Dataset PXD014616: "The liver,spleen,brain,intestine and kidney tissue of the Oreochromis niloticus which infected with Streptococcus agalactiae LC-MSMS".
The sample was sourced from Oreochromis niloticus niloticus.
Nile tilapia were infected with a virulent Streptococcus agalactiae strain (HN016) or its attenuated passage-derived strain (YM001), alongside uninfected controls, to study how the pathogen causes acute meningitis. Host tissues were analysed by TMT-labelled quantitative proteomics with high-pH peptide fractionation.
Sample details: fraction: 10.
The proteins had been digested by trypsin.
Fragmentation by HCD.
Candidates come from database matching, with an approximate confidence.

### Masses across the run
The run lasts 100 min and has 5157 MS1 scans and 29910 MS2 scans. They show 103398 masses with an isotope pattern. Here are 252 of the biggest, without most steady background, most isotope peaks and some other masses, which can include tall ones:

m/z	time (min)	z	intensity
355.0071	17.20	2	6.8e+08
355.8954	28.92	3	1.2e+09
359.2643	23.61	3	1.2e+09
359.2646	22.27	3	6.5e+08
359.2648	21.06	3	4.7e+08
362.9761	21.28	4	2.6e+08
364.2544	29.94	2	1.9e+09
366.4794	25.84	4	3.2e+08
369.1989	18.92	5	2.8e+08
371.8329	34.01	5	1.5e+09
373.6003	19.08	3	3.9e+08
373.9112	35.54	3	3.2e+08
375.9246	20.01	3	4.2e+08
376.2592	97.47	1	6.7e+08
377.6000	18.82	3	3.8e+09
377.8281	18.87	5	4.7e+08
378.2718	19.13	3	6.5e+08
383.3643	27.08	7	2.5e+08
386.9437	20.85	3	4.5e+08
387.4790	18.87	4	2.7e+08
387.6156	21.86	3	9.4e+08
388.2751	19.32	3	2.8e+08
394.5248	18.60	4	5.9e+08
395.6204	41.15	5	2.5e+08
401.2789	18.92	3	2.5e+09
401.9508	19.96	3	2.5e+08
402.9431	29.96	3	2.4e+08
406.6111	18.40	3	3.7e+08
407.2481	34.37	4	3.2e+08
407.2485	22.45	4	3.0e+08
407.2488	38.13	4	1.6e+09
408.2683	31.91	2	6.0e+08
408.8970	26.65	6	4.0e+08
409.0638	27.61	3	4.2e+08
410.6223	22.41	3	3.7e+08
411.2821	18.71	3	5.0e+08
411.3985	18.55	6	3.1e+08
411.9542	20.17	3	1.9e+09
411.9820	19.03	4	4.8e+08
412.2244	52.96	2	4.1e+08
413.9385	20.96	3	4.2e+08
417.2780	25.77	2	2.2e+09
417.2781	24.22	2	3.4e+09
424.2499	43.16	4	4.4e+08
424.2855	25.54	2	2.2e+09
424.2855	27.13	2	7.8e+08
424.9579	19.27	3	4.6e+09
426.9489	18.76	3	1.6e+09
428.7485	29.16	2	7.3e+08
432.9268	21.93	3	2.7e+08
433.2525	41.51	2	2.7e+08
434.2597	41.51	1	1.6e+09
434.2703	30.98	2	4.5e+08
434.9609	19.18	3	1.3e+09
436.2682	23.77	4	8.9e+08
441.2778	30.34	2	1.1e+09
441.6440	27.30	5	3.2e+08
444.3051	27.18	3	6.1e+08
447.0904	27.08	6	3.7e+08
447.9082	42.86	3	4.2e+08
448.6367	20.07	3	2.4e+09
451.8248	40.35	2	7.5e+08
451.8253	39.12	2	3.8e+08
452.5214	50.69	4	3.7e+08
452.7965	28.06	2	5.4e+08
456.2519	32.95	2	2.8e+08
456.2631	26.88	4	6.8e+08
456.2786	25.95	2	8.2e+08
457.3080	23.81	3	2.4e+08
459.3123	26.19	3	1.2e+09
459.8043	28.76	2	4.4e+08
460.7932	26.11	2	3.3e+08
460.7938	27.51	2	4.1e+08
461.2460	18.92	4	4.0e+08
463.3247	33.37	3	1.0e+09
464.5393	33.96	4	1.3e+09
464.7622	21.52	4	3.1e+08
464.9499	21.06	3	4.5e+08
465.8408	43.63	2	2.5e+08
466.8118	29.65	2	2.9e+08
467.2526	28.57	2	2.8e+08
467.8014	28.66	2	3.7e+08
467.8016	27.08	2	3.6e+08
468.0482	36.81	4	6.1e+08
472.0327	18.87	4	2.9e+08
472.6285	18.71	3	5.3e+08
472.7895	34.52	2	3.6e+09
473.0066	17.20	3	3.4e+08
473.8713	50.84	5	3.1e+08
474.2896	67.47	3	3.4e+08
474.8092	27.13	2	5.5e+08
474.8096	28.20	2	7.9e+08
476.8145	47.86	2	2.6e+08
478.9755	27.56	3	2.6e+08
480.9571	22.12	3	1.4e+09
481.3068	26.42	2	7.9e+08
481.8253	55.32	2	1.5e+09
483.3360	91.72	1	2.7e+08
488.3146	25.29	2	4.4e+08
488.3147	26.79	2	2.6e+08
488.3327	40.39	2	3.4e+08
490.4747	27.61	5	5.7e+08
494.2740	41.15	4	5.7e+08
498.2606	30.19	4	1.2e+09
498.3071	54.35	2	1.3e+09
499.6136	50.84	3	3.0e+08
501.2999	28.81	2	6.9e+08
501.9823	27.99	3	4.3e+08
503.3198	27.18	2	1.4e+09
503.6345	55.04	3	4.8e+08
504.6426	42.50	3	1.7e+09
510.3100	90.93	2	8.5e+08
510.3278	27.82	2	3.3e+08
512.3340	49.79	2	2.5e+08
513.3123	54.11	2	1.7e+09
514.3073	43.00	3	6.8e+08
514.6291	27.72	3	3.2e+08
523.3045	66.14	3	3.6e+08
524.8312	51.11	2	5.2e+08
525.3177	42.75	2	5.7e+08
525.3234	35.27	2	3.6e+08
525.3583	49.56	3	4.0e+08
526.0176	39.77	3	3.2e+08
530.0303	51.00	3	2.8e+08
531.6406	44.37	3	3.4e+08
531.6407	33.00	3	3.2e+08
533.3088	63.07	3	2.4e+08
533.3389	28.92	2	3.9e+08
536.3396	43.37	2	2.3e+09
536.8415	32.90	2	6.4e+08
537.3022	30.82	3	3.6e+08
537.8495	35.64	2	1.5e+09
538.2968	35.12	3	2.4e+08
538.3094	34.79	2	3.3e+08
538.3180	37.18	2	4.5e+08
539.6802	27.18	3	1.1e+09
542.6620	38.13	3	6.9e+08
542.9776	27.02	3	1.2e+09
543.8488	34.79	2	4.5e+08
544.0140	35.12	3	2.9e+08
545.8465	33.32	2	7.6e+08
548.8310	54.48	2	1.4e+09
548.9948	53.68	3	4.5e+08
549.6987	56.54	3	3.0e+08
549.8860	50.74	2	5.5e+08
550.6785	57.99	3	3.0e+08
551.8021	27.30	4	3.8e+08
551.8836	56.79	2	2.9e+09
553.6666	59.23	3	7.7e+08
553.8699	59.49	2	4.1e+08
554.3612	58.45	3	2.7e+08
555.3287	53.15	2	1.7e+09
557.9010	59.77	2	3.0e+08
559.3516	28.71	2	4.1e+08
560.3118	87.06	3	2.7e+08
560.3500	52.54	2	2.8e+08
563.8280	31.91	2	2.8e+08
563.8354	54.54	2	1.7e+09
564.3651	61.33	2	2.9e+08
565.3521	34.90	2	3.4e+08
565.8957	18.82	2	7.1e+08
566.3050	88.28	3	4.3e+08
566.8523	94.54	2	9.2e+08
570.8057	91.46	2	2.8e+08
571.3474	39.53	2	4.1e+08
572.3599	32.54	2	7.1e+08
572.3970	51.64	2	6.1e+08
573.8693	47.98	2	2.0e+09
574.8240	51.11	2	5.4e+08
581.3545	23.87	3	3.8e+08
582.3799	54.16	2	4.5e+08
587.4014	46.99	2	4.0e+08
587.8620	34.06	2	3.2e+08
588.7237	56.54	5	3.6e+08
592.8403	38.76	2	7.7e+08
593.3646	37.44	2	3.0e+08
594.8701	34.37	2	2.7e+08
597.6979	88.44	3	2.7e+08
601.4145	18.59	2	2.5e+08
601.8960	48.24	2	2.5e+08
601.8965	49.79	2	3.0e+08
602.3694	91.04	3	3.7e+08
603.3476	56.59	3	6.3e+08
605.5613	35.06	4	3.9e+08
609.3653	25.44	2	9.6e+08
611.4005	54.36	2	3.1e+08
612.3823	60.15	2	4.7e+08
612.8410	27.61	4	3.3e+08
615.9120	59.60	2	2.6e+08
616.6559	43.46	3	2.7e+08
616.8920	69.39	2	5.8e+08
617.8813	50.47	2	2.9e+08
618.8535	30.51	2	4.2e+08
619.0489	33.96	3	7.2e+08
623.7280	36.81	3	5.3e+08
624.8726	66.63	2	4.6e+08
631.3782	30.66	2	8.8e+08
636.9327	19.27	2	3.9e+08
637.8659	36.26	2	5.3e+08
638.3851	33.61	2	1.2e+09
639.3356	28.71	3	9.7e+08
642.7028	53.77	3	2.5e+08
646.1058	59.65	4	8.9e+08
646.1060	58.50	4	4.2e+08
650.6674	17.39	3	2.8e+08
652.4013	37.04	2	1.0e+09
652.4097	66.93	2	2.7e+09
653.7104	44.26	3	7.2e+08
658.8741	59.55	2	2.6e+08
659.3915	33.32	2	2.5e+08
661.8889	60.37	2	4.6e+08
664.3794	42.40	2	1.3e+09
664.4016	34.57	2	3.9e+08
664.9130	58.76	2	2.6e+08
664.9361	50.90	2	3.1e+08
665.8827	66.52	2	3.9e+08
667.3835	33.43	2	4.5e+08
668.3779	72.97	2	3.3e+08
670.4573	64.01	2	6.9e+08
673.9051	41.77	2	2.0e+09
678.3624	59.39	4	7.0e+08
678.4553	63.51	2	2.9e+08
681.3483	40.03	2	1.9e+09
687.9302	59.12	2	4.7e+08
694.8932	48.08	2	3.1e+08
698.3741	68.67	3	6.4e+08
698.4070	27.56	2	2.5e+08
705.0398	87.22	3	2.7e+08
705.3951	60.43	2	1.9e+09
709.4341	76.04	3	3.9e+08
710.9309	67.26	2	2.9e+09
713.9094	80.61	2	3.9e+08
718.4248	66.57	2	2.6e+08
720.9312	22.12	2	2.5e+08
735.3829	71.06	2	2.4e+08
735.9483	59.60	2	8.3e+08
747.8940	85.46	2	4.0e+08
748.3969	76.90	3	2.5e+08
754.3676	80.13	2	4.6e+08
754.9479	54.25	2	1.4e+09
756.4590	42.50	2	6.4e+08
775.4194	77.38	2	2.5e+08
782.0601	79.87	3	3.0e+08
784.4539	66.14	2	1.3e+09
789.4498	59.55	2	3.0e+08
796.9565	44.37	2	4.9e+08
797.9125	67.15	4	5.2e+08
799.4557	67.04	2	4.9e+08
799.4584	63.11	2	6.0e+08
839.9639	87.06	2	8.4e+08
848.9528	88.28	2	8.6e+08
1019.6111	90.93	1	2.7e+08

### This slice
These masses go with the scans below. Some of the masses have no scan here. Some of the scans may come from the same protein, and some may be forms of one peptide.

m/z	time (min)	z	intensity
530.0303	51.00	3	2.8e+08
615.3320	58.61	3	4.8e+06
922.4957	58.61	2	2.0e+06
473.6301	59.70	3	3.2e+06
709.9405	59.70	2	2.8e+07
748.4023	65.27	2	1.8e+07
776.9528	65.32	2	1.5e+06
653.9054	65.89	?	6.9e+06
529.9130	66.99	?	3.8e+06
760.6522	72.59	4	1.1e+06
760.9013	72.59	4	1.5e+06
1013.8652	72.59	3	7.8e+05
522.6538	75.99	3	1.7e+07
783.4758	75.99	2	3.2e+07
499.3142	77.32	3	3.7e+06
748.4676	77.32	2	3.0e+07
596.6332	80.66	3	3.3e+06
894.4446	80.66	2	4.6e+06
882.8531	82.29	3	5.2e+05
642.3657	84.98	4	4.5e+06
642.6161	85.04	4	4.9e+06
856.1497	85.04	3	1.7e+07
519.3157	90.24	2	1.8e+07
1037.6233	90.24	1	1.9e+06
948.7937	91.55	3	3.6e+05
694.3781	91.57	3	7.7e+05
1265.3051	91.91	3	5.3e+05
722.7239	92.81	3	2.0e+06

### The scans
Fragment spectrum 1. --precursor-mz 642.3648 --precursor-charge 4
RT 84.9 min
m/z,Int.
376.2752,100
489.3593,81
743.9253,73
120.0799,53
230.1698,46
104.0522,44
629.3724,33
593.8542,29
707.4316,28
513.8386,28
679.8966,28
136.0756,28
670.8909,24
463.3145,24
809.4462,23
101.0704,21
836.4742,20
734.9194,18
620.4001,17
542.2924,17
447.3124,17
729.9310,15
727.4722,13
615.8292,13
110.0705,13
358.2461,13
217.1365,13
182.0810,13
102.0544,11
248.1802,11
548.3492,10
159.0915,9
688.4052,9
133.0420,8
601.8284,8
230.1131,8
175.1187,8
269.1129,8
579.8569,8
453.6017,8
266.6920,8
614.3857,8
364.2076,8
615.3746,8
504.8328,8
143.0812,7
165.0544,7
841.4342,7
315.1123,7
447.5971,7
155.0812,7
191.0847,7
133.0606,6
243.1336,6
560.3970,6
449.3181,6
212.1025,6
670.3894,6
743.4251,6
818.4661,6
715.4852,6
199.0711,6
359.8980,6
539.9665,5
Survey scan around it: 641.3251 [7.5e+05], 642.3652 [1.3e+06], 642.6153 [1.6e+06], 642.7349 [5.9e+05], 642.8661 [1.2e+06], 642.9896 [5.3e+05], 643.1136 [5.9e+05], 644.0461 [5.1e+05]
Ion assignments: y1 = 376.2752, y2 = 489.3593, y3 = 620.4001, y4 = 707.4316, y5 = 836.4742, b3 = 715.4852, b3^2+ = 358.2461, b5^2+ = 463.3145, b6^2+ = 513.8386, b7^2+ = 593.8542, b8^2+ = 629.3724, b9^2+ = 679.8966, b10^2+ = 743.9253, b11^2+ = 809.4462, y5-H2O = 818.4661, b6-H2O^2+ = 504.8328, b9-H2O^2+ = 670.8909, b10-H2O^2+ = 734.9194, internal TQ-H2O = 212.1025, internal TQ = 230.1131, internal LE = 243.1336, Q immonium = 101.0704, E immonium = 102.0544, M immonium = 104.0522, C(cam) immonium = 133.0420, intact tag = 230.1698
Best hit: (tmt)-AGK(tmt)PITC(cam)ATQMLESMIK(tmt) (firm, 99%)

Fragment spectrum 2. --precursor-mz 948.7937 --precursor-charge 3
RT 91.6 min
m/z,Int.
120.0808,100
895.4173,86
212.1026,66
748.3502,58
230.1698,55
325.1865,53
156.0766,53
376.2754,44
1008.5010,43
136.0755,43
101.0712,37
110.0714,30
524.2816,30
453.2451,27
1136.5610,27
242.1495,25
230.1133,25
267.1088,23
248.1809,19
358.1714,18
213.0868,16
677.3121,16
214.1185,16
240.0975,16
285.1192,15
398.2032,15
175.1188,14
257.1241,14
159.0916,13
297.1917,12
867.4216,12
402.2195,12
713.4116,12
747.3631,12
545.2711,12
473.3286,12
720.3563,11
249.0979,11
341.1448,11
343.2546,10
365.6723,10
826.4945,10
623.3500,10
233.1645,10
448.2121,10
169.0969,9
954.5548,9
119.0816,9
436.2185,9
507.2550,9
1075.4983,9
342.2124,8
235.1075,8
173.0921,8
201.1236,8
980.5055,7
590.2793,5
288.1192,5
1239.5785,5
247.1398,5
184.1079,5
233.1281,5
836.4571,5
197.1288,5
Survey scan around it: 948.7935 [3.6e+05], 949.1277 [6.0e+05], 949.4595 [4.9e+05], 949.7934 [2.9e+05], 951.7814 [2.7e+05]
Ion assignments: y1 = 156.0766, y2 = 285.1192, y3 = 398.2032, y4 = 545.2711, y10 = 1075.4983, b2 = 402.2195, b4 = 590.2793, b5 = 677.3121, b6 = 748.3502, b7 = 895.4173, b8 = 1008.5010, b9 = 1136.5610, y2-H2O = 267.1088, a6 = 720.3563, a7 = 867.4216, a8 = 980.5055, internal AT = 173.0921, internal QT-H2O = 212.1026, internal QT = 230.1133, internal YA = 235.1075, internal IQ = 242.1495, internal QQ = 257.1241, internal TAD = 288.1192, internal QTQ = 358.1714, Q immonium = 101.0712, H immonium = 110.0714, F immonium = 120.0808, Y immonium = 136.0755, intact tag = 230.1698
Best hit: (tmt)-GDMGSAFIQTQQLYAATADTFLEH (firm, 99%)

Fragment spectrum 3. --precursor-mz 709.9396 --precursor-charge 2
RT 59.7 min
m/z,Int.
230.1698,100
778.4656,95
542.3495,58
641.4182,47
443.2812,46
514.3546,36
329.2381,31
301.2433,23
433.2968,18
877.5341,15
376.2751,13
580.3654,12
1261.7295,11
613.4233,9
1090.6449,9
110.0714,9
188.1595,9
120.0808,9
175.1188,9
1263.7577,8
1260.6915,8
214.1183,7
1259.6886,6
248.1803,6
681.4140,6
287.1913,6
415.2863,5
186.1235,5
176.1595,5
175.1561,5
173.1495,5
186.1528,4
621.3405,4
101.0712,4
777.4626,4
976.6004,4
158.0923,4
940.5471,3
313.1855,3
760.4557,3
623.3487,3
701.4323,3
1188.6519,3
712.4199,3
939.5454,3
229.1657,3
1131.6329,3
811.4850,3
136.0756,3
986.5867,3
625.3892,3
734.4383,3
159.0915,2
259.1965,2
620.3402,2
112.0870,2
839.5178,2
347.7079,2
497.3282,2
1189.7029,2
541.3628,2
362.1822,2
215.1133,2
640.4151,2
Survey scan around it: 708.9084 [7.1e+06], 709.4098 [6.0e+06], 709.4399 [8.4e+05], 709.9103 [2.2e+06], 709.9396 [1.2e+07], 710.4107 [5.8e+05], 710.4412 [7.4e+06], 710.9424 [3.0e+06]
Ion assignments: y1 = 376.2751, y2 = 433.2968, y3 = 580.3654, y4 = 681.4140, y5 = 778.4656, y6 = 877.5341, y7 = 976.6004, y8 = 1090.6449, b1 = 329.2381, b2 = 443.2812, b3 = 542.3495, b4 = 641.4182, b6 = 839.5178, b7 = 986.5867, y5-H2O = 760.4557, a1 = 301.2433, a2 = 415.2863, a3 = 514.3546, a4 = 613.4233, precursor-NH3^2+ = 701.4323, internal NV-CO = 186.1235, internal NV = 214.1183, internal NVV = 313.1855, F immonium = 120.0808, intact tag = 230.1698
Best hit: (tmt)-VNVVPTFGK(tmt) (firm, 99%)

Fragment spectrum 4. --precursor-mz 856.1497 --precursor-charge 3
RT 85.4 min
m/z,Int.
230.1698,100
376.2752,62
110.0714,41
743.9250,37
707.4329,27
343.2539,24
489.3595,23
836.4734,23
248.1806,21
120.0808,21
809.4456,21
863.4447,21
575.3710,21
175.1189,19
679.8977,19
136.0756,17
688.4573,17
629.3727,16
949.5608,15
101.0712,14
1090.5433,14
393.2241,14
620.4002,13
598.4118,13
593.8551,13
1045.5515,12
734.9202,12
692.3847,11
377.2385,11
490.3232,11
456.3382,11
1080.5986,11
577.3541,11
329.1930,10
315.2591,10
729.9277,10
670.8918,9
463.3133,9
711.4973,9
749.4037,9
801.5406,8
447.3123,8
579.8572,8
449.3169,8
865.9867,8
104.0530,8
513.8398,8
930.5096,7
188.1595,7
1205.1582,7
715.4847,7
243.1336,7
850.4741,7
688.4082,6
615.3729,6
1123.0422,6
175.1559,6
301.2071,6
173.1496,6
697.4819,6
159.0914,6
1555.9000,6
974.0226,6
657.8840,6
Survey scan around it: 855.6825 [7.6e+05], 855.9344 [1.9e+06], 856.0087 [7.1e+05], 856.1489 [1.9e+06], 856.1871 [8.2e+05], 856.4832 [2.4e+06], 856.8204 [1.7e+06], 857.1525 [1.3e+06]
Same neutral mass as scan 1, in a different charge state. Recurring here: scan 1's b9^2+, b10^2+, b11^2+, y1, y2, y3, y4 and y5.
Ion assignments: y1 = 376.2752, y2 = 489.3595, y3 = 620.4002, y4 = 707.4329, y5 = 836.4734, y6 = 949.5608, y7 = 1080.5986, b1 = 301.2071, b3 = 715.4847, b5^2+ = 463.3133, b6^2+ = 513.8398, b7^2+ = 593.8551, b8^2+ = 629.3727, b9^2+ = 679.8977, b10^2+ = 743.9250, b11^2+ = 809.4456, b12^2+ = 865.9867, b13^2+ = 930.5096, b14^2+ = 974.0226, b3-H2O = 697.4819, b9-H2O^2+ = 670.8918, b10-H2O^2+ = 734.9202, precursor-NH3^3+ = 850.4741, Q immonium = 101.0712, M immonium = 104.0530, intact tag = 230.1698
Best hit: (tmt)-AGK(tmt)PITC(cam)ATQMLESMIK(tmt) (firm, 99%)

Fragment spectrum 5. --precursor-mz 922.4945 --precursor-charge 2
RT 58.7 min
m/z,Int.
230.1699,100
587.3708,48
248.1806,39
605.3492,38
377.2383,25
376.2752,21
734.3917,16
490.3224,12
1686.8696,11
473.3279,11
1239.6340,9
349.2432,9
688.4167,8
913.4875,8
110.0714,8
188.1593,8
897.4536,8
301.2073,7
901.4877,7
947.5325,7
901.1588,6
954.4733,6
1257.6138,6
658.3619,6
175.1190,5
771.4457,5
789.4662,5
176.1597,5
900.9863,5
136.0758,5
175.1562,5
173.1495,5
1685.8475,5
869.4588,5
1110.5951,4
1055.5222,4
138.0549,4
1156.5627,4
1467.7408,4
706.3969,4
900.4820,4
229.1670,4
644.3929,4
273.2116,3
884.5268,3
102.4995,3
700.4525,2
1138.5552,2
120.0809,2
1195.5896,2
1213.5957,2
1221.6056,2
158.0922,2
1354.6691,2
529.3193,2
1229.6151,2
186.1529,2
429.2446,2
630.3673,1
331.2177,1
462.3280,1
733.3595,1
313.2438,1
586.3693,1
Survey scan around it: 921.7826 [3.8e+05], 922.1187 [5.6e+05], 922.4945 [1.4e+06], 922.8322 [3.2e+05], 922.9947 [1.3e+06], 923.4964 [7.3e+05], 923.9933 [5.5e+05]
Ion assignments: y1 = 376.2752, y3 = 587.3708, y4 = 688.4167, y5 = 789.4662, y7 = 947.5325, y8 = 1110.5951, y9 = 1239.6340, y11 = 1467.7408, b1 = 377.2383, b2 = 490.3224, b3 = 605.3492, b4 = 734.3917, b5 = 897.4536, b6 = 954.4733, b7 = 1055.5222, b8 = 1156.5627, b9 = 1257.6138, b10 = 1354.6691, y5-H2O = 771.4457, b8-H2O = 1138.5552, a1 = 349.2432, a2 = 462.3280, a4 = 706.3969, a5 = 869.4588, a9 = 1229.6151, precursor-H2O^2+ = 913.4875, F immonium = 120.0809, Y immonium = 136.0758, intact tag = 230.1699
Best hit: (tmt)-FLDEYGTTTPNK(tmt) (firm, 99%)

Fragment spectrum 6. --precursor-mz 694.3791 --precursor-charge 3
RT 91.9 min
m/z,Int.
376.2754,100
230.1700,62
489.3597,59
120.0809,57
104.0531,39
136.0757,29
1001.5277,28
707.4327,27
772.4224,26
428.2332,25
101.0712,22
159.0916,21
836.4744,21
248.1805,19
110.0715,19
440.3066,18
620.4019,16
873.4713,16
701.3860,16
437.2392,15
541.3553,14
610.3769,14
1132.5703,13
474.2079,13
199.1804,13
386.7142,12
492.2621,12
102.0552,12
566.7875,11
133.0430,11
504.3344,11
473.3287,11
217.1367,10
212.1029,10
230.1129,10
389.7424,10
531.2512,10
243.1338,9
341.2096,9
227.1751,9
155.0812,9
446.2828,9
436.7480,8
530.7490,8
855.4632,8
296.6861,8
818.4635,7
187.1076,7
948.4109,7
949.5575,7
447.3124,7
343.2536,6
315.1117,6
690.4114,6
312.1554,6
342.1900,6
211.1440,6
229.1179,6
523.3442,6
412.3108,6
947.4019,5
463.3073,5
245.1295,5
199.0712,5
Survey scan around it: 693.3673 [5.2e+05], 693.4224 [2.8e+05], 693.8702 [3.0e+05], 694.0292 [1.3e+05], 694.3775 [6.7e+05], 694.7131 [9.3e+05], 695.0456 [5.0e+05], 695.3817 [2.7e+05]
Compared with scan 4, this peptide measures about 485.31 Da lighter. Shared peaks include scan 4's y1, y2, y3, y4, y5 and y6.
Ion assignments: y1 = 376.2754, y2 = 489.3597, y3 = 620.4019, y4 = 707.4327, y5 = 836.4744, y6 = 949.5575, b2 = 440.3066, b3 = 541.3553, b4 = 701.3860, b5 = 772.4224, b6 = 873.4713, b7 = 1001.5277, b8 = 1132.5703, y4-NH3 = 690.4114, y5-H2O = 818.4635, b3-H2O = 523.3442, b6-H2O = 855.4632, a2 = 412.3108, internal TQ-H2O = 212.1029, internal ML-CO = 217.1367, internal TQ = 230.1129, internal LE = 243.1338, internal ML = 245.1295, Q immonium = 101.0712, E immonium = 102.0552, M immonium = 104.0531, C(cam) immonium = 133.0430, intact tag = 230.1700
Best hit: (tmt)-PITC(cam)ATQMLESMIK(tmt) (firm, 99%)

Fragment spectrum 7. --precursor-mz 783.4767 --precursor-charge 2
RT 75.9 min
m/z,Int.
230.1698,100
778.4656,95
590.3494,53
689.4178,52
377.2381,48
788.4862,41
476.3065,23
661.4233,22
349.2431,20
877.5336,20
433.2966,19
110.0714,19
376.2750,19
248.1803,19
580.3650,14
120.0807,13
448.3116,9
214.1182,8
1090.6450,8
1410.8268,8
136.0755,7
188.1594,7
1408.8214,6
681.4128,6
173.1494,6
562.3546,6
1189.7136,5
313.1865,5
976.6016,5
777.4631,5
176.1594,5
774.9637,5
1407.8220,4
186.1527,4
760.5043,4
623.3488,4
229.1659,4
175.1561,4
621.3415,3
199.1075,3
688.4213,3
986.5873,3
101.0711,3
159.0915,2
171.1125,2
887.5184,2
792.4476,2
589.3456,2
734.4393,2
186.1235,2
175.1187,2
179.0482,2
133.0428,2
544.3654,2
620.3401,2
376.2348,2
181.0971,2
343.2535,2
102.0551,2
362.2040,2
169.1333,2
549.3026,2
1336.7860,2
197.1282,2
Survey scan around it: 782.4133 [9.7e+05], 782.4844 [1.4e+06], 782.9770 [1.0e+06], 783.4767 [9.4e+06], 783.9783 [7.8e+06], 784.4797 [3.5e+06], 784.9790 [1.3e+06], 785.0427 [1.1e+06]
Compared with scan 3, the neutral mass is about 147.07 Da heavier. The peaks in common include that scan's y1, y2, y3, y4, y5, y6, y7 and y8. Shifted by that mass: that scan's b1 to 476.3065 (b2 here), b2 to 590.3494 (b3 here), b3 to 689.4178 (b4 here), b4 to 788.4862 (b5 here), b6 to 986.5873 (b7 here).
Ion assignments: y1 = 376.2750, y2 = 433.2966, y3 = 580.3650, y4 = 681.4128, y5 = 778.4656, y6 = 877.5336, y7 = 976.6016, y8 = 1090.6450, y9 = 1189.7136, b1 = 377.2381, b2 = 476.3065, b3 = 590.3494, b4 = 689.4178, b5 = 788.4862, b7 = 986.5873, a1 = 349.2431, a2 = 448.3116, a3 = 562.3546, a4 = 661.4233, precursor-NH3^2+ = 774.9637, internal VP-CO = 169.1333, internal PT-CO = 171.1125, internal PT-H2O = 181.0971, internal VN-CO = 186.1235, internal VP = 197.1282, internal PT = 199.1075, internal VN = 214.1182, internal VNV = 313.1865, F immonium = 120.0807, intact tag = 230.1698
Best hit: (tmt)-FVNVVPTFGK(tmt) (firm, 99%)

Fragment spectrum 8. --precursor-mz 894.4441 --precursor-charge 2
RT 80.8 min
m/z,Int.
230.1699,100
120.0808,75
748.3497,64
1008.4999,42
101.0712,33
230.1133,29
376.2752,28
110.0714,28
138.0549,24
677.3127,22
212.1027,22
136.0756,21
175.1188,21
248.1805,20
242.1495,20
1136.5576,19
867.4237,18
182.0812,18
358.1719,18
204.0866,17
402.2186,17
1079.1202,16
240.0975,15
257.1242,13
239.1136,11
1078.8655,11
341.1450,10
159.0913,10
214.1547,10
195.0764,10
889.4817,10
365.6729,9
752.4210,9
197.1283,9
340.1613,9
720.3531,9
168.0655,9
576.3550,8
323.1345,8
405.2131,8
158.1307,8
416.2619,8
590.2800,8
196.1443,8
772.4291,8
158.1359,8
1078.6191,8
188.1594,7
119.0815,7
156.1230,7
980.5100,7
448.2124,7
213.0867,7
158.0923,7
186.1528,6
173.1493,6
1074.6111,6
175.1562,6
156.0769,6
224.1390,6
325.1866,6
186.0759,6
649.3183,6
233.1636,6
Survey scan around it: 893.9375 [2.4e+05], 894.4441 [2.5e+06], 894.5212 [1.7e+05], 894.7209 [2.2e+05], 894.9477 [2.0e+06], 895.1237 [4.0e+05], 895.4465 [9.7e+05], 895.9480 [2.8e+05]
Compared with scan 2, this peptide measures about 1056.49 Da lighter. The peaks in common include that scan's b2, b4, b5, b6, b8 and b9.
Ion assignments: y1 = 182.0812, b2 = 402.2186, b4 = 590.2800, b5 = 677.3127, b6 = 748.3497, b8 = 1008.4999, b9 = 1136.5576, y3-H2O = 405.2131, a5 = 649.3183, a6 = 720.3531, a8 = 980.5100, internal QTQ-H2O = 340.1613, internal QTQ = 358.1719, Q immonium = 101.0712, F immonium = 120.0808, Y immonium = 136.0756, intact tag = 230.1699
Best hit: (tmt)-GDMGSAFIQTQQLY (firm, 99%)

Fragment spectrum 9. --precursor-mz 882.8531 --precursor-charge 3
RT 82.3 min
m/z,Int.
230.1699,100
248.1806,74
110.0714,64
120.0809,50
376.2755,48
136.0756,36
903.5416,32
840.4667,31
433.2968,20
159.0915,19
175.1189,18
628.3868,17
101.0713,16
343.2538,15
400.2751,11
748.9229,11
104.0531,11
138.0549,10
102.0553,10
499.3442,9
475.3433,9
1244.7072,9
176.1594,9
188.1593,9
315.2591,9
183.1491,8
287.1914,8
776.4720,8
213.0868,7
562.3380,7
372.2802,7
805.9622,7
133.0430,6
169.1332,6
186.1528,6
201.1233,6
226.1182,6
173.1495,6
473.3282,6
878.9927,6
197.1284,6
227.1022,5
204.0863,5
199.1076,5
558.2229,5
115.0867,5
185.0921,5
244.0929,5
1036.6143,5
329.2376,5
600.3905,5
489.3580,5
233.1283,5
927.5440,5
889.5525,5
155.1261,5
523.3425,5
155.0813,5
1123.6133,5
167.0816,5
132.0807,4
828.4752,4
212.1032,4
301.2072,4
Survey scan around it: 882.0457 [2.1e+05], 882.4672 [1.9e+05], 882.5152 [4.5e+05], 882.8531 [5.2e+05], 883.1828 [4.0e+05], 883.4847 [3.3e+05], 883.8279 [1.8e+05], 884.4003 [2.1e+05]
Ion assignments: y1 = 376.2755, y2 = 433.2968, y3 = 562.3380, y5 = 776.4720, y6 = 889.5525, y7 = 1036.6143, y12^2+ = 903.5416, b1 = 287.1914, b2 = 400.2751, b3 = 499.3442, b4 = 628.3868, b6 = 840.4667, b10^2+ = 748.9229, b12^2+ = 878.9927, a2 = 372.2802, a4 = 600.3905, E immonium = 102.0553, F immonium = 120.0809, intact tag = 230.1699
Best hit: (tmt)-GIVEPDPSK(tmt)DIFITLEGK(tmt) as its M+1 isotope (firm, 99%)

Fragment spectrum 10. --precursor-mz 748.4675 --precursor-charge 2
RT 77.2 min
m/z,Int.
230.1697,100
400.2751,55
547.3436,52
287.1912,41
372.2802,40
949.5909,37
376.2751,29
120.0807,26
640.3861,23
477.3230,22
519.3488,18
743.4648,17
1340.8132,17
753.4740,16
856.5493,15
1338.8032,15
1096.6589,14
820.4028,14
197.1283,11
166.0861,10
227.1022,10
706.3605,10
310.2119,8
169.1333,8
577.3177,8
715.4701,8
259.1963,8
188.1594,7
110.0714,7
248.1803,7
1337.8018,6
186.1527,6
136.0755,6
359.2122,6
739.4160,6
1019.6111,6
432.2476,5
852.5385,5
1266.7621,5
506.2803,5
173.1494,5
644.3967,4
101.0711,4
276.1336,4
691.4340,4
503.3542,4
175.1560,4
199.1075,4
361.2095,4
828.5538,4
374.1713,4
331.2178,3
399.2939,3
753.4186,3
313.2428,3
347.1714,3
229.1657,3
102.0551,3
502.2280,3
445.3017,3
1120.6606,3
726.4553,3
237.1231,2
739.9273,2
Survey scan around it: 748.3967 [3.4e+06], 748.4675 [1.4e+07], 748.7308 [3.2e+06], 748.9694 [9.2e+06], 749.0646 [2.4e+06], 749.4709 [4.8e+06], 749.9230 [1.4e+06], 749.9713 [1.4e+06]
Ion assignments: y1 = 376.2751, y2 = 477.3230, y3 = 640.3861, y4 = 753.4740, y5 = 852.5385, y6 = 949.5909, y7 = 1096.6589, b1 = 287.1912, b2 = 400.2751, b3 = 547.3436, b4 = 644.3967, b5 = 743.4648, b6 = 856.5493, b7 = 1019.6111, b8 = 1120.6606, a1 = 259.1963, a2 = 372.2802, a3 = 519.3488, a5 = 715.4701, a6 = 828.5538, internal PV-CO = 169.1333, internal PV = 197.1283, internal PVL = 310.2119, F immonium = 120.0807, Y immonium = 136.0755, intact tag = 230.1697
Best hit: (tmt)-GIFPVLYTK(tmt) (firm, 99%)

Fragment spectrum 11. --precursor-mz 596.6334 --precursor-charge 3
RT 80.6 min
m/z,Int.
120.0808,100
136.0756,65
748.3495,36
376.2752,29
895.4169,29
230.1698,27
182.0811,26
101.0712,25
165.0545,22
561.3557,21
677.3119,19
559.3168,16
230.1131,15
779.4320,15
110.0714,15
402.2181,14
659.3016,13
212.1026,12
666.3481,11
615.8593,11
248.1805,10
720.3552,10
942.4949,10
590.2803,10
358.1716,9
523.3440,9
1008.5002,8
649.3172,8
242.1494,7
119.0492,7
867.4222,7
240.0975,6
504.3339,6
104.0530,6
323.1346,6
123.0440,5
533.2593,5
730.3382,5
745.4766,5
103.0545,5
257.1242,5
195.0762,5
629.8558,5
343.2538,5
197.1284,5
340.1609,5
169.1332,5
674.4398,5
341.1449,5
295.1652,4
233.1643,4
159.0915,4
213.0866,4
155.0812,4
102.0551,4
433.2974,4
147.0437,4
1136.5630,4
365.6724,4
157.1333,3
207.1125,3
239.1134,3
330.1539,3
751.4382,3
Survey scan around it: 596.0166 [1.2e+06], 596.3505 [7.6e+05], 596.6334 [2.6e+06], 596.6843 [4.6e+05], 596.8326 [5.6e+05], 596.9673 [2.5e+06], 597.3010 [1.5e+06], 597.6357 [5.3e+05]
The same neutral mass as scan 8, at another charge and at about the same time. Shared peaks include scan 8's b2, b4, b5, b6, b8, b9 and y1.
Ion assignments: y1 = 182.0811, y2 = 295.1652, b2 = 402.2181, b3 = 533.2593, b4 = 590.2803, b5 = 677.3119, b6 = 748.3495, b7 = 895.4169, b8 = 1008.5002, b9 = 1136.5630, b5-H2O = 659.3016, b6-H2O = 730.3382, a5 = 649.3172, a6 = 720.3552, a7 = 867.4222, internal QT-H2O = 212.1026, internal QT = 230.1131, internal IQ = 242.1494, internal QQ = 257.1242, internal QTQ-H2O = 340.1609, internal QTQ = 358.1716, Q immonium = 101.0712, M immonium = 104.0530, F immonium = 120.0808, Y immonium = 136.0756, intact tag = 230.1698
Best hit: (tmt)-GDMGSAFIQTQQLY (firm, 99%)

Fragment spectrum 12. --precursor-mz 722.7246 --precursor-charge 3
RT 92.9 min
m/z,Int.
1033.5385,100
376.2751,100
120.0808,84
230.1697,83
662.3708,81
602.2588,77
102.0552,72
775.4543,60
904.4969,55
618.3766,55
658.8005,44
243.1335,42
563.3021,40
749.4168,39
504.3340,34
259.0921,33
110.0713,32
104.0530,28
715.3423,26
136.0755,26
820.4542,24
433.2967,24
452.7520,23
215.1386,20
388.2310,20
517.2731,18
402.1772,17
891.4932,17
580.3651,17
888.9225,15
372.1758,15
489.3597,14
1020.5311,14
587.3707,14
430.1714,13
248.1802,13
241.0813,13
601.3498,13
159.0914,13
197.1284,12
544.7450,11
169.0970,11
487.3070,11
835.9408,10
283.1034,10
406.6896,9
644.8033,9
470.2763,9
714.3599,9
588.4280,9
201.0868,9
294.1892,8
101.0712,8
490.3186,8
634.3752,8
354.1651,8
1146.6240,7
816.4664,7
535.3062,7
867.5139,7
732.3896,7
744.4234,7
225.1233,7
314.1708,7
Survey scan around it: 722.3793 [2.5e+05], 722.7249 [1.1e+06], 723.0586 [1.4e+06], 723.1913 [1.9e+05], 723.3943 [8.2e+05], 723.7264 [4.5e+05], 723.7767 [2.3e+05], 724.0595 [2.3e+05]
Ion assignments: y1 = 376.2751, y2 = 504.3340, y3 = 618.3766, y4 = 749.4168, y5 = 820.4542, y6 = 891.4932, y7 = 1020.5311, b3 = 563.3021, b4 = 662.3708, b5 = 775.4543, b6 = 904.4969, b7 = 1033.5385, b8 = 1146.6240, y2-NH3 = 487.3070, y3-NH3 = 601.3498, y4-NH3 = 732.3896, a3 = 535.3062, a4 = 634.3752, internal EA = 201.0868, internal LE-CO = 215.1386, internal LE-H2O = 225.1233, internal EE-H2O = 241.0813, internal LE = 243.1335, internal EE = 259.0921, internal IEA = 314.1708, internal LEE-H2O = 354.1651, internal LEE = 372.1758, Q immonium = 101.0712, E immonium = 102.0552, M immonium = 104.0530, F immonium = 120.0808, intact tag = 230.1697
Best hit: (tmt)-GFEVLEEIEAAMNQK(tmt) (firm, 99%)

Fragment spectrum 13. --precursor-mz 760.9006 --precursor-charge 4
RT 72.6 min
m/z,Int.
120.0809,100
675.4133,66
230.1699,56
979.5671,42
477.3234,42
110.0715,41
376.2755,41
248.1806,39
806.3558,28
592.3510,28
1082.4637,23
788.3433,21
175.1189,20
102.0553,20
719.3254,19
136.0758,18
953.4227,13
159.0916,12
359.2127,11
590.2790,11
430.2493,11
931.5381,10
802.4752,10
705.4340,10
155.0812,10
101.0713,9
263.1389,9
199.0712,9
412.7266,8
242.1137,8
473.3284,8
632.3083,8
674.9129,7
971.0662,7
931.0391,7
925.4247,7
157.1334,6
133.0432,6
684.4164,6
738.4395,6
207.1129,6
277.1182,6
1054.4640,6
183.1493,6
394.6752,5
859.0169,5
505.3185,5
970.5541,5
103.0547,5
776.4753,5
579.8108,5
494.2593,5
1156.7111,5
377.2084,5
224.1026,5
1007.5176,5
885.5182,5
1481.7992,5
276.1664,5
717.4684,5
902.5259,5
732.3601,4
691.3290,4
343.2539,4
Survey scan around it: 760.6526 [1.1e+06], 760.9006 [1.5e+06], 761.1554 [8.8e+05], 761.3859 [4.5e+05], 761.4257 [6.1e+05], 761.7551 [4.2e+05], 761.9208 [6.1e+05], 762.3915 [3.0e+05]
Ion assignments: y1 = 376.2755, y2 = 477.3234, y3 = 592.3510, y4 = 705.4340, y5 = 776.4753, y9 = 1156.7111, y11^2+ = 738.4395, y12^2+ = 802.4752, y13^2+ = 859.0169, y14^2+ = 902.5259, y15^2+ = 931.0391, y16^2+ = 979.5671, b1 = 359.2127, b2 = 430.2493, b3 = 590.2790, b4 = 719.3254, b5 = 806.3558, b6 = 953.4227, b7 = 1082.4637, y16-H2O^2+ = 970.5541, b5-H2O = 788.3433, a4 = 691.3290, a6 = 925.4247, a7 = 1054.4640, internal PG = 155.0812, internal PGS-H2O = 224.1026, internal PGS = 242.1137, internal FE = 277.1182, Q immonium = 101.0713, E immonium = 102.0553, F immonium = 120.0809, C(cam) immonium = 133.0432, Y immonium = 136.0758, intact tag = 230.1699, y15^2+ 13C = 931.5381
Best hit: (tmt)-EAC(cam)ESFEPGSIQYRPIGIALDTK(tmt) as its M+1 isotope (firm, 99%)

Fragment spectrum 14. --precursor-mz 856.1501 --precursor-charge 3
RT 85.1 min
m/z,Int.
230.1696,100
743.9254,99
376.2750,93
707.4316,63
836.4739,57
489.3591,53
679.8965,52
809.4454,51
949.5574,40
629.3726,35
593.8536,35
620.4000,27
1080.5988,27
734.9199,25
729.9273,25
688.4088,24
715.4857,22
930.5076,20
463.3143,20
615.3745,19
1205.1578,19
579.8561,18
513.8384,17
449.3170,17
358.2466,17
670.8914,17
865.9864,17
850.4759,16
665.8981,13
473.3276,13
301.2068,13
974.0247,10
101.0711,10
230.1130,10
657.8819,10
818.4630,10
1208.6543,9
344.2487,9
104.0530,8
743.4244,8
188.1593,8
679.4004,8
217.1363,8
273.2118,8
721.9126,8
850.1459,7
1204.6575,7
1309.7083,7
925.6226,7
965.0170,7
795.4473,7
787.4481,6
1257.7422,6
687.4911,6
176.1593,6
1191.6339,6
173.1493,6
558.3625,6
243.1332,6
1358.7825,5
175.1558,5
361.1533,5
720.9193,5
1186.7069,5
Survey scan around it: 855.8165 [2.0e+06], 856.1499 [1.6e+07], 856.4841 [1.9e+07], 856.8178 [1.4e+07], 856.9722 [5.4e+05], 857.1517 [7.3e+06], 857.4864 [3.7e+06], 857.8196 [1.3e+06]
The same precursor as scan 4 and at about the same time. The peaks in common include that scan's b14^2+, y1, y2, y3, y4, y5, y6 and y7.
Ion assignments: y1 = 376.2750, y2 = 489.3591, y3 = 620.4000, y4 = 707.4316, y5 = 836.4739, y6 = 949.5574, y7 = 1080.5988, y8 = 1208.6543, y9 = 1309.7083, b1 = 301.2068, b3 = 715.4857, b3^2+ = 358.2466, b5 = 925.6226, b5^2+ = 463.3143, b6^2+ = 513.8384, b7 = 1186.7069, b7^2+ = 593.8536, b8 = 1257.7422, b8^2+ = 629.3726, b9 = 1358.7825, b9^2+ = 679.8965, b10^2+ = 743.9254, b11^2+ = 809.4454, b12^2+ = 865.9864, b13^2+ = 930.5076, b14^2+ = 974.0247, y5-H2O = 818.4630, y8-NH3 = 1191.6339, b9-H2O^2+ = 670.8914, b10-H2O^2+ = 734.9199, b14-H2O^2+ = 965.0170, a1 = 273.2118, a3 = 687.4911, precursor-H2O^3+ = 850.1459, precursor-NH3^3+ = 850.4759, internal TQ = 230.1130, internal LE = 243.1332, internal TQM = 361.1533, Q immonium = 101.0711, M immonium = 104.0530, intact tag = 230.1696
Best hit: (tmt)-AGK(tmt)PITC(cam)ATQMLESMIK(tmt) (firm, 99%)

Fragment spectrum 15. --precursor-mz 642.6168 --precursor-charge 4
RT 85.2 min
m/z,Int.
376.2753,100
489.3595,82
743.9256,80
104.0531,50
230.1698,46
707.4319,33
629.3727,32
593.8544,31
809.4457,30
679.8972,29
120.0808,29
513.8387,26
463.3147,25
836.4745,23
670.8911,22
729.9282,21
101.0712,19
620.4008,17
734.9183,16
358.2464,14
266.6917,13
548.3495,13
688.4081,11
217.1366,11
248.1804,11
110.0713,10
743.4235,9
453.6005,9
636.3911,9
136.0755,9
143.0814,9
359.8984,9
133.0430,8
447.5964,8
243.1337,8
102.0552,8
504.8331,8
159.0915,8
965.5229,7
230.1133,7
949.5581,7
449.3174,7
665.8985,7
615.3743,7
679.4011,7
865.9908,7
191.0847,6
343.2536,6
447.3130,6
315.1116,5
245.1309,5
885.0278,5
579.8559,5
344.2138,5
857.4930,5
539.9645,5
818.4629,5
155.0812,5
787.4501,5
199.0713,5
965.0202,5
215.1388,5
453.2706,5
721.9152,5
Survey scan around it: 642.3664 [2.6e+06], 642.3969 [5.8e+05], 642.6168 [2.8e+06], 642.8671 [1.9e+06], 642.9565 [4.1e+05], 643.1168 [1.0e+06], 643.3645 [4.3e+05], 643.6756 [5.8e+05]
Ion assignments: y1 = 376.2753, y2 = 489.3595, y3 = 620.4008, y4 = 707.4319, y5 = 836.4745, y6 = 949.5581, b3^2+ = 358.2464, b5^2+ = 463.3147, b6^2+ = 513.8387, b7^2+ = 593.8544, b8^2+ = 629.3727, b9^2+ = 679.8972, b10^2+ = 743.9256, b11^2+ = 809.4457, b12^2+ = 865.9908, y5-H2O = 818.4629, b6-H2O^2+ = 504.8331, b9-H2O^2+ = 670.8911, b10-H2O^2+ = 734.9183, b14-H2O^2+ = 965.0202, internal IT = 215.1388, internal ML-CO = 217.1366, internal TQ = 230.1133, internal LE = 243.1337, internal ML = 245.1309, Q immonium = 101.0712, E immonium = 102.0552, M immonium = 104.0531, C(cam) immonium = 133.0430, intact tag = 230.1698, b14-H2O^2+ 13C = 965.5229
Best hit: (tmt)-AGK(tmt)PITC(cam)ATQMLESMIK(tmt) as its M+1 isotope (firm, 99%)

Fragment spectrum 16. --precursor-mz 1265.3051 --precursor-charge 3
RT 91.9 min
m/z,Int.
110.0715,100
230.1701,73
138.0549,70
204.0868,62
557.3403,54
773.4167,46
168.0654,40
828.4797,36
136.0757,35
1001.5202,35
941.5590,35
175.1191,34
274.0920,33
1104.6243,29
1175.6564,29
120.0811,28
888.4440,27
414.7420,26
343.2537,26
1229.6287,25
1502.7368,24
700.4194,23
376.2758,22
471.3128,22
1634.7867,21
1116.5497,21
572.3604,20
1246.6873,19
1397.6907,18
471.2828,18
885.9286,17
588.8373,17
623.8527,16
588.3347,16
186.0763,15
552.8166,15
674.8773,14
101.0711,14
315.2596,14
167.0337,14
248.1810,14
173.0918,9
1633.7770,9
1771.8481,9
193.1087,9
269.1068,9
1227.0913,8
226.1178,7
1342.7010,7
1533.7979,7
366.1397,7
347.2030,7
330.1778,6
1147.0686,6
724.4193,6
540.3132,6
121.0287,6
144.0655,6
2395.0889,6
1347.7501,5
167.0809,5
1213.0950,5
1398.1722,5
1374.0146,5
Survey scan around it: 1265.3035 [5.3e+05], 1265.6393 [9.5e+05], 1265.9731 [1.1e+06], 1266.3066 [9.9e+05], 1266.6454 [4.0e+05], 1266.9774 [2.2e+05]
Ion assignments: y1 = 175.1191, y3 = 347.2030, y5 = 557.3403, y7 = 773.4167, y8 = 888.4440, y9 = 1001.5202, y10 = 1116.5497, y11 = 1229.6287, y12 = 1342.7010, y13 = 1502.7368, y14 = 1633.7770, y15^2+ = 885.9286, b1 = 343.2537, b2 = 471.3128, b3 = 572.3604, b4 = 700.4194, b5 = 828.4797, b6 = 941.5590, b7 = 1104.6243, b8 = 1175.6564, b9 = 1246.6873, b10 = 1347.7501, b12 = 1533.7979, y3-NH3 = 330.1778, y5-NH3 = 540.3132, a1 = 315.2596, internal AT = 173.0918, internal HM = 269.1068, Q immonium = 101.0711, H immonium = 110.0715, F immonium = 120.0811, Y immonium = 136.0757, intact tag = 230.1701
Best hit: (tmt)-IQTQQLYAATADTFLEHMC(cam)LLDIDSEPITAR (firm, 99%)

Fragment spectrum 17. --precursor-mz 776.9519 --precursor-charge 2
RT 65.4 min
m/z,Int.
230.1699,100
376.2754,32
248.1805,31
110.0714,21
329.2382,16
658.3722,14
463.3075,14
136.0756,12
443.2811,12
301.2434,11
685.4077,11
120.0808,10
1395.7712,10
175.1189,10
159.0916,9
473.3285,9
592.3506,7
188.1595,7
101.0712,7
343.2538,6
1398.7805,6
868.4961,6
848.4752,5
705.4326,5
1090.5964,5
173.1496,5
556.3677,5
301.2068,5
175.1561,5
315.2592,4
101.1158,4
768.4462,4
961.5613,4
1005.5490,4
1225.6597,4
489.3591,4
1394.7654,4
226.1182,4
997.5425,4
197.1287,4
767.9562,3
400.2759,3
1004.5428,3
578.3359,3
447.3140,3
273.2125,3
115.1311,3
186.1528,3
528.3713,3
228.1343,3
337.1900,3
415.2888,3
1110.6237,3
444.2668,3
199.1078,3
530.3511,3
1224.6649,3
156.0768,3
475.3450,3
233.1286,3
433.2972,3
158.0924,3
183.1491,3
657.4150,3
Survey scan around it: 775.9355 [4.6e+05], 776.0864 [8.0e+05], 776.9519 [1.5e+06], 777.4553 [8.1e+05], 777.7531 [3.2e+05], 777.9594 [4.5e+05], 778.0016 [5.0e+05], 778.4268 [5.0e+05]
Ion assignments: y1 = 376.2754, y2 = 463.3075, y3 = 592.3506, y4 = 705.4326, y5 = 868.4961, y6 = 997.5425, y7 = 1110.6237, y8 = 1224.6649, b1 = 329.2382, b2 = 443.2811, b3 = 556.3677, b4 = 685.4077, b5 = 848.4752, b6 = 961.5613, b7 = 1090.5964, a1 = 301.2434, a2 = 415.2888, a3 = 528.3713, a4 = 657.4150, precursor-NH3^2+ = 768.4462, Y immonium = 136.0756, intact tag = 230.1699, y8 13C = 1225.6597
Best hit: (tmt)-VNLEYLESK(tmt) (firm, 99%)

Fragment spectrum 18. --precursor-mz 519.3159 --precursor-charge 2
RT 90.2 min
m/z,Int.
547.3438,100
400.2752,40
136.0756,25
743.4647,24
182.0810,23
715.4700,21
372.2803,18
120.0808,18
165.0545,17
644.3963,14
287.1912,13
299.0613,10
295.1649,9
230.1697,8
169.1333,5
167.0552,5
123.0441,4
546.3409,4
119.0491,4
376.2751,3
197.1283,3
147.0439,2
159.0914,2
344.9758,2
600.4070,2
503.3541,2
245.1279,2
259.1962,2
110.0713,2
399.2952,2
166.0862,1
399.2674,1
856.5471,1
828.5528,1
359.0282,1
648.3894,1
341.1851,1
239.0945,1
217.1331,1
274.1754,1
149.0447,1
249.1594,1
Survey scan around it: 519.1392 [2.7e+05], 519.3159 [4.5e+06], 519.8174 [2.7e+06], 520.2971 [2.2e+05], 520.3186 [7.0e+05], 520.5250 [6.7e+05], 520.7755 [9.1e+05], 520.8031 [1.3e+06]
Against scan 10, the neutral mass is about 458.30 Da lighter. Shared peaks include scan 10's b1, b2, b3, b4, b5 and b6. Moved by the same mass: that scan's y3 to 182.0810 (y1 here), y4 to 295.1649 (y2 here).
Ion assignments: y1 = 182.0810, y2 = 295.1649, b1 = 287.1912, b2 = 400.2752, b3 = 547.3438, b4 = 644.3963, b5 = 743.4647, b6 = 856.5471, a1 = 259.1962, a2 = 372.2803, a5 = 715.4700, a6 = 828.5528, internal PV-CO = 169.1333, internal PV = 197.1283, internal FP-CO = 217.1331, internal FP = 245.1279, F immonium = 120.0808, Y immonium = 136.0756, intact tag = 230.1697
Best hit: (tmt)-GIFPVLY (firm, 99%)

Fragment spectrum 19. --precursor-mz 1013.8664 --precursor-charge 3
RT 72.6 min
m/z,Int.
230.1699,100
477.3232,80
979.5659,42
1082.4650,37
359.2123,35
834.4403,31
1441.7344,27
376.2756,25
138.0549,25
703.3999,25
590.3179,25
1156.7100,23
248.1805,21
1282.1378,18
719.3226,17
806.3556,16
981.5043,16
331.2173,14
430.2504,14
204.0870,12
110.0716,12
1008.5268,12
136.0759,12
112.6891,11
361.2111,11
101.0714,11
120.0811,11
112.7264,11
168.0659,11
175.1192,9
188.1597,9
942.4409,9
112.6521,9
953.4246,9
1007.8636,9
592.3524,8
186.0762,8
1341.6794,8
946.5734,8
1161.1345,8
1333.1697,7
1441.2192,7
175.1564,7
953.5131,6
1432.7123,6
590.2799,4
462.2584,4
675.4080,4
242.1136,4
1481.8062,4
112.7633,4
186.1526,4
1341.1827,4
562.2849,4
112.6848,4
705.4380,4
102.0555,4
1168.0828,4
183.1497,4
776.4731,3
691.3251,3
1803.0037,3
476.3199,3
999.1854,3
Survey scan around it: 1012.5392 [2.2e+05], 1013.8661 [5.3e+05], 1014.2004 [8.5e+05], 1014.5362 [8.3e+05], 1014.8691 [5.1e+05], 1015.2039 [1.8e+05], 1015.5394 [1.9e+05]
Ion assignments: y1 = 376.2756, y2 = 477.3232, y3 = 592.3524, y4 = 705.4380, y5 = 776.4731, y7 = 946.5734, y9 = 1156.7100, y16^2+ = 979.5659, y19^2+ = 1161.1345, y22^2+ = 1341.1827, b1 = 359.2123, b2 = 430.2504, b3 = 590.2799, b4 = 719.3226, b5 = 806.3556, b6 = 953.4246, b7 = 1082.4650, b14^2+ = 942.4409, b19^2+ = 1168.0828, b21^2+ = 1282.1378, a1 = 331.2173, a3 = 562.2849, a4 = 691.3251, precursor-H2O^3+ = 1007.8636, internal PGS = 242.1136, Q immonium = 101.0714, E immonium = 102.0555, F immonium = 120.0811, Y immonium = 136.0759, intact tag = 230.1699, y22^2+ 13C = 1341.6794
Best hit: (tmt)-EAC(cam)ESFEPGSIQYRPIGIALDTK(tmt) (firm, 99%)

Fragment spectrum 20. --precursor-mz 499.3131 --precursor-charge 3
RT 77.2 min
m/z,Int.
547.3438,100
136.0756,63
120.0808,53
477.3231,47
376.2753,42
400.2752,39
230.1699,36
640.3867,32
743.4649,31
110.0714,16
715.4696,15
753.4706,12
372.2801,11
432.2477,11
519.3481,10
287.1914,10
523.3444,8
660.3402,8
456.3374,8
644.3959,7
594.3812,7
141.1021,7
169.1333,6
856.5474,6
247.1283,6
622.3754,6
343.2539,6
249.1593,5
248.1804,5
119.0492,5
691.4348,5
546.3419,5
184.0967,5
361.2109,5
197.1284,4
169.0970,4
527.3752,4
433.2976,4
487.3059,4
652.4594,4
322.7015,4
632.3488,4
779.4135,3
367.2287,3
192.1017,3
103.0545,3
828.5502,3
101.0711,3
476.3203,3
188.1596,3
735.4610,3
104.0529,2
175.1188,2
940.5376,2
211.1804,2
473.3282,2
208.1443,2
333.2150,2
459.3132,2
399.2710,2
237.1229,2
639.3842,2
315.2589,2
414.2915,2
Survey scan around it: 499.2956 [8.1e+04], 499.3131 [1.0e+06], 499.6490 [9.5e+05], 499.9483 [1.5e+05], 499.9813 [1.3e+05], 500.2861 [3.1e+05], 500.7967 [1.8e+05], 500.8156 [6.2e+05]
Same neutral mass as scan 10, in a different charge state and at about the same time. Shared peaks include that scan's b3, b4, b5, b6, y1, y2, y3 and y4.
Ion assignments: y1 = 376.2753, y2 = 477.3231, y3 = 640.3867, y4 = 753.4706, b1 = 287.1914, b2 = 400.2752, b3 = 547.3438, b4 = 644.3959, b5 = 743.4649, b6 = 856.5474, y2-H2O = 459.3132, y3-H2O = 622.3754, y4-H2O = 735.4610, a2 = 372.2801, a3 = 519.3481, a5 = 715.4696, a6 = 828.5502, internal PV-CO = 169.1333, internal PV = 197.1284, F immonium = 120.0808, Y immonium = 136.0756, intact tag = 230.1699
Best hit: (tmt)-GIFPVLYTK(tmt) (firm, 99%)

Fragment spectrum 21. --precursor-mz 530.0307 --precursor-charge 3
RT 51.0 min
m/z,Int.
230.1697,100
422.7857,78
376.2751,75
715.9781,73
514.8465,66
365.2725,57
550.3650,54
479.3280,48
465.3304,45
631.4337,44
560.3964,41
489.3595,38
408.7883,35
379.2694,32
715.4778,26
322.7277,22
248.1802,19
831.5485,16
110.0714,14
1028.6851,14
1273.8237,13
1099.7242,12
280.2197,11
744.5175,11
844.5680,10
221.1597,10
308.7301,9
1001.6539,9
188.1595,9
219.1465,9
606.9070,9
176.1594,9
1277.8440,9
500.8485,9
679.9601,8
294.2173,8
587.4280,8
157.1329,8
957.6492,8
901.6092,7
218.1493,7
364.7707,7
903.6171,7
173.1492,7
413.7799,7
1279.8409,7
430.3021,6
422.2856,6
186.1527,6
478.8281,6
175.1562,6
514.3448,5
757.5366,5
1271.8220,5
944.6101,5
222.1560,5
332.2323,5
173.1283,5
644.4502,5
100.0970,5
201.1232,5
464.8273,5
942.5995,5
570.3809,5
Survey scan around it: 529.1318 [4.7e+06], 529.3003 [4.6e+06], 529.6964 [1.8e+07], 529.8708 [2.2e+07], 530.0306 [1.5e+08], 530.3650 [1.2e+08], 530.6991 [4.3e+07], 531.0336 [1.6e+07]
Ion assignments: y1 = 376.2751, y2 = 489.3595, y3 = 560.3964, y4 = 631.4337, y5 = 744.5175, y8 = 1001.6539, b1 = 587.4280, b1^2+ = 294.2173, b4 = 844.5680, b4^2+ = 422.7857, b5 = 957.6492, b5^2+ = 479.3280, b6 = 1028.6851, b6^2+ = 514.8465, b7 = 1099.7242, b7^2+ = 550.3650, b8^2+ = 606.9070, b4-H2O^2+ = 413.7799, intact tag = 230.1697
Best hit: (tmt)-K(tmt)SVALAAIK(tmt) (fair, 75%)

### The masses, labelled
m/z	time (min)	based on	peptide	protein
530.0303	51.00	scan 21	(tmt)-K(tmt)SVALAAIK(tmt) (uncertain)	-
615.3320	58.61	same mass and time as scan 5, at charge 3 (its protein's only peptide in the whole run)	(tmt)-FLDEYGTTTPNK(tmt)	DAD1 (rests on one peptide)
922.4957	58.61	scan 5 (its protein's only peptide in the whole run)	(tmt)-FLDEYGTTTPNK(tmt)	DAD1 (rests on one peptide)
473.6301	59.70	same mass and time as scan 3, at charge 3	(tmt)-VNVVPTFGK(tmt)	FAU
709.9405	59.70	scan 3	(tmt)-VNVVPTFGK(tmt)	FAU
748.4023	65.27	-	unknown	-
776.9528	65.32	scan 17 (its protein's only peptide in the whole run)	(tmt)-VNLEYLESK(tmt)	ARMH3 (rests on one peptide)
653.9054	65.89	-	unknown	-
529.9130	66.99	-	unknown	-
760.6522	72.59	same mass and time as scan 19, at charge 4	(tmt)-EAC(cam)ESFEPGSIQYRPIGIALDTK(tmt)	PKM
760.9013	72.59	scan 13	(tmt)-EAC(cam)ESFEPGSIQYRPIGIALDTK(tmt) as its M+1 isotope	PKM
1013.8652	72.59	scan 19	(tmt)-EAC(cam)ESFEPGSIQYRPIGIALDTK(tmt)	PKM
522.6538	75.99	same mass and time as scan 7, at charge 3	(tmt)-FVNVVPTFGK(tmt)	FAU
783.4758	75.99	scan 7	(tmt)-FVNVVPTFGK(tmt)	FAU
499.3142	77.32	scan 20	(tmt)-GIFPVLYTK(tmt)	PKM
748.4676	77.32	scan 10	(tmt)-GIFPVLYTK(tmt)	PKM
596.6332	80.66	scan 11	(tmt)-GDMGSAFIQTQQLY	PKM
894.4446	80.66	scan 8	(tmt)-GDMGSAFIQTQQLY	PKM
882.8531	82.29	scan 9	(tmt)-GIVEPDPSK(tmt)DIFITLEGK(tmt) as its M+1 isotope	PARP3
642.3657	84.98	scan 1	(tmt)-AGK(tmt)PITC(cam)ATQMLESMIK(tmt)	PKM
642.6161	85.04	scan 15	(tmt)-AGK(tmt)PITC(cam)ATQMLESMIK(tmt) as its M+1 isotope	PKM
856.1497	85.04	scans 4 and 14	(tmt)-AGK(tmt)PITC(cam)ATQMLESMIK(tmt)	PKM
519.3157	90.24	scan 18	(tmt)-GIFPVLY	PKM
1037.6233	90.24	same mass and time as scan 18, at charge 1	(tmt)-GIFPVLY	PKM
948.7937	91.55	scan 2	(tmt)-GDMGSAFIQTQQLYAATADTFLEH	PKM
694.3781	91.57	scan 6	(tmt)-PITC(cam)ATQMLESMIK(tmt)	PKM
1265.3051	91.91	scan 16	(tmt)-IQTQQLYAATADTFLEHMC(cam)LLDIDSEPITAR	PKM
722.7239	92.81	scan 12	(tmt)-GFEVLEEIEAAMNQK(tmt)	PARP3

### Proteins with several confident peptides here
- Scans 1, 2, 4, 6, 8, 10, 11, 13, 14, 15, 16, 18, 19 and 20: 8 peptides of Pyruvate kinase (PKM, A0A669EHI4). These scans cover residues 71-108, 158-180, 385-401 and 533-541 of its 596 residues.
- Scans 3 and 7: 2 peptides of FAU ubiquitin like and ribosomal protein S30 fusion a (FAU, I3IWU3). These scans cover residues 116-125 of its 133 residues.
- Scans 9 and 12: 2 peptides of Poly [ADP-ribose] polymerase (PARP3, I3KS09). These scans cover residues 236-250 and 477-494 of its 539 residues.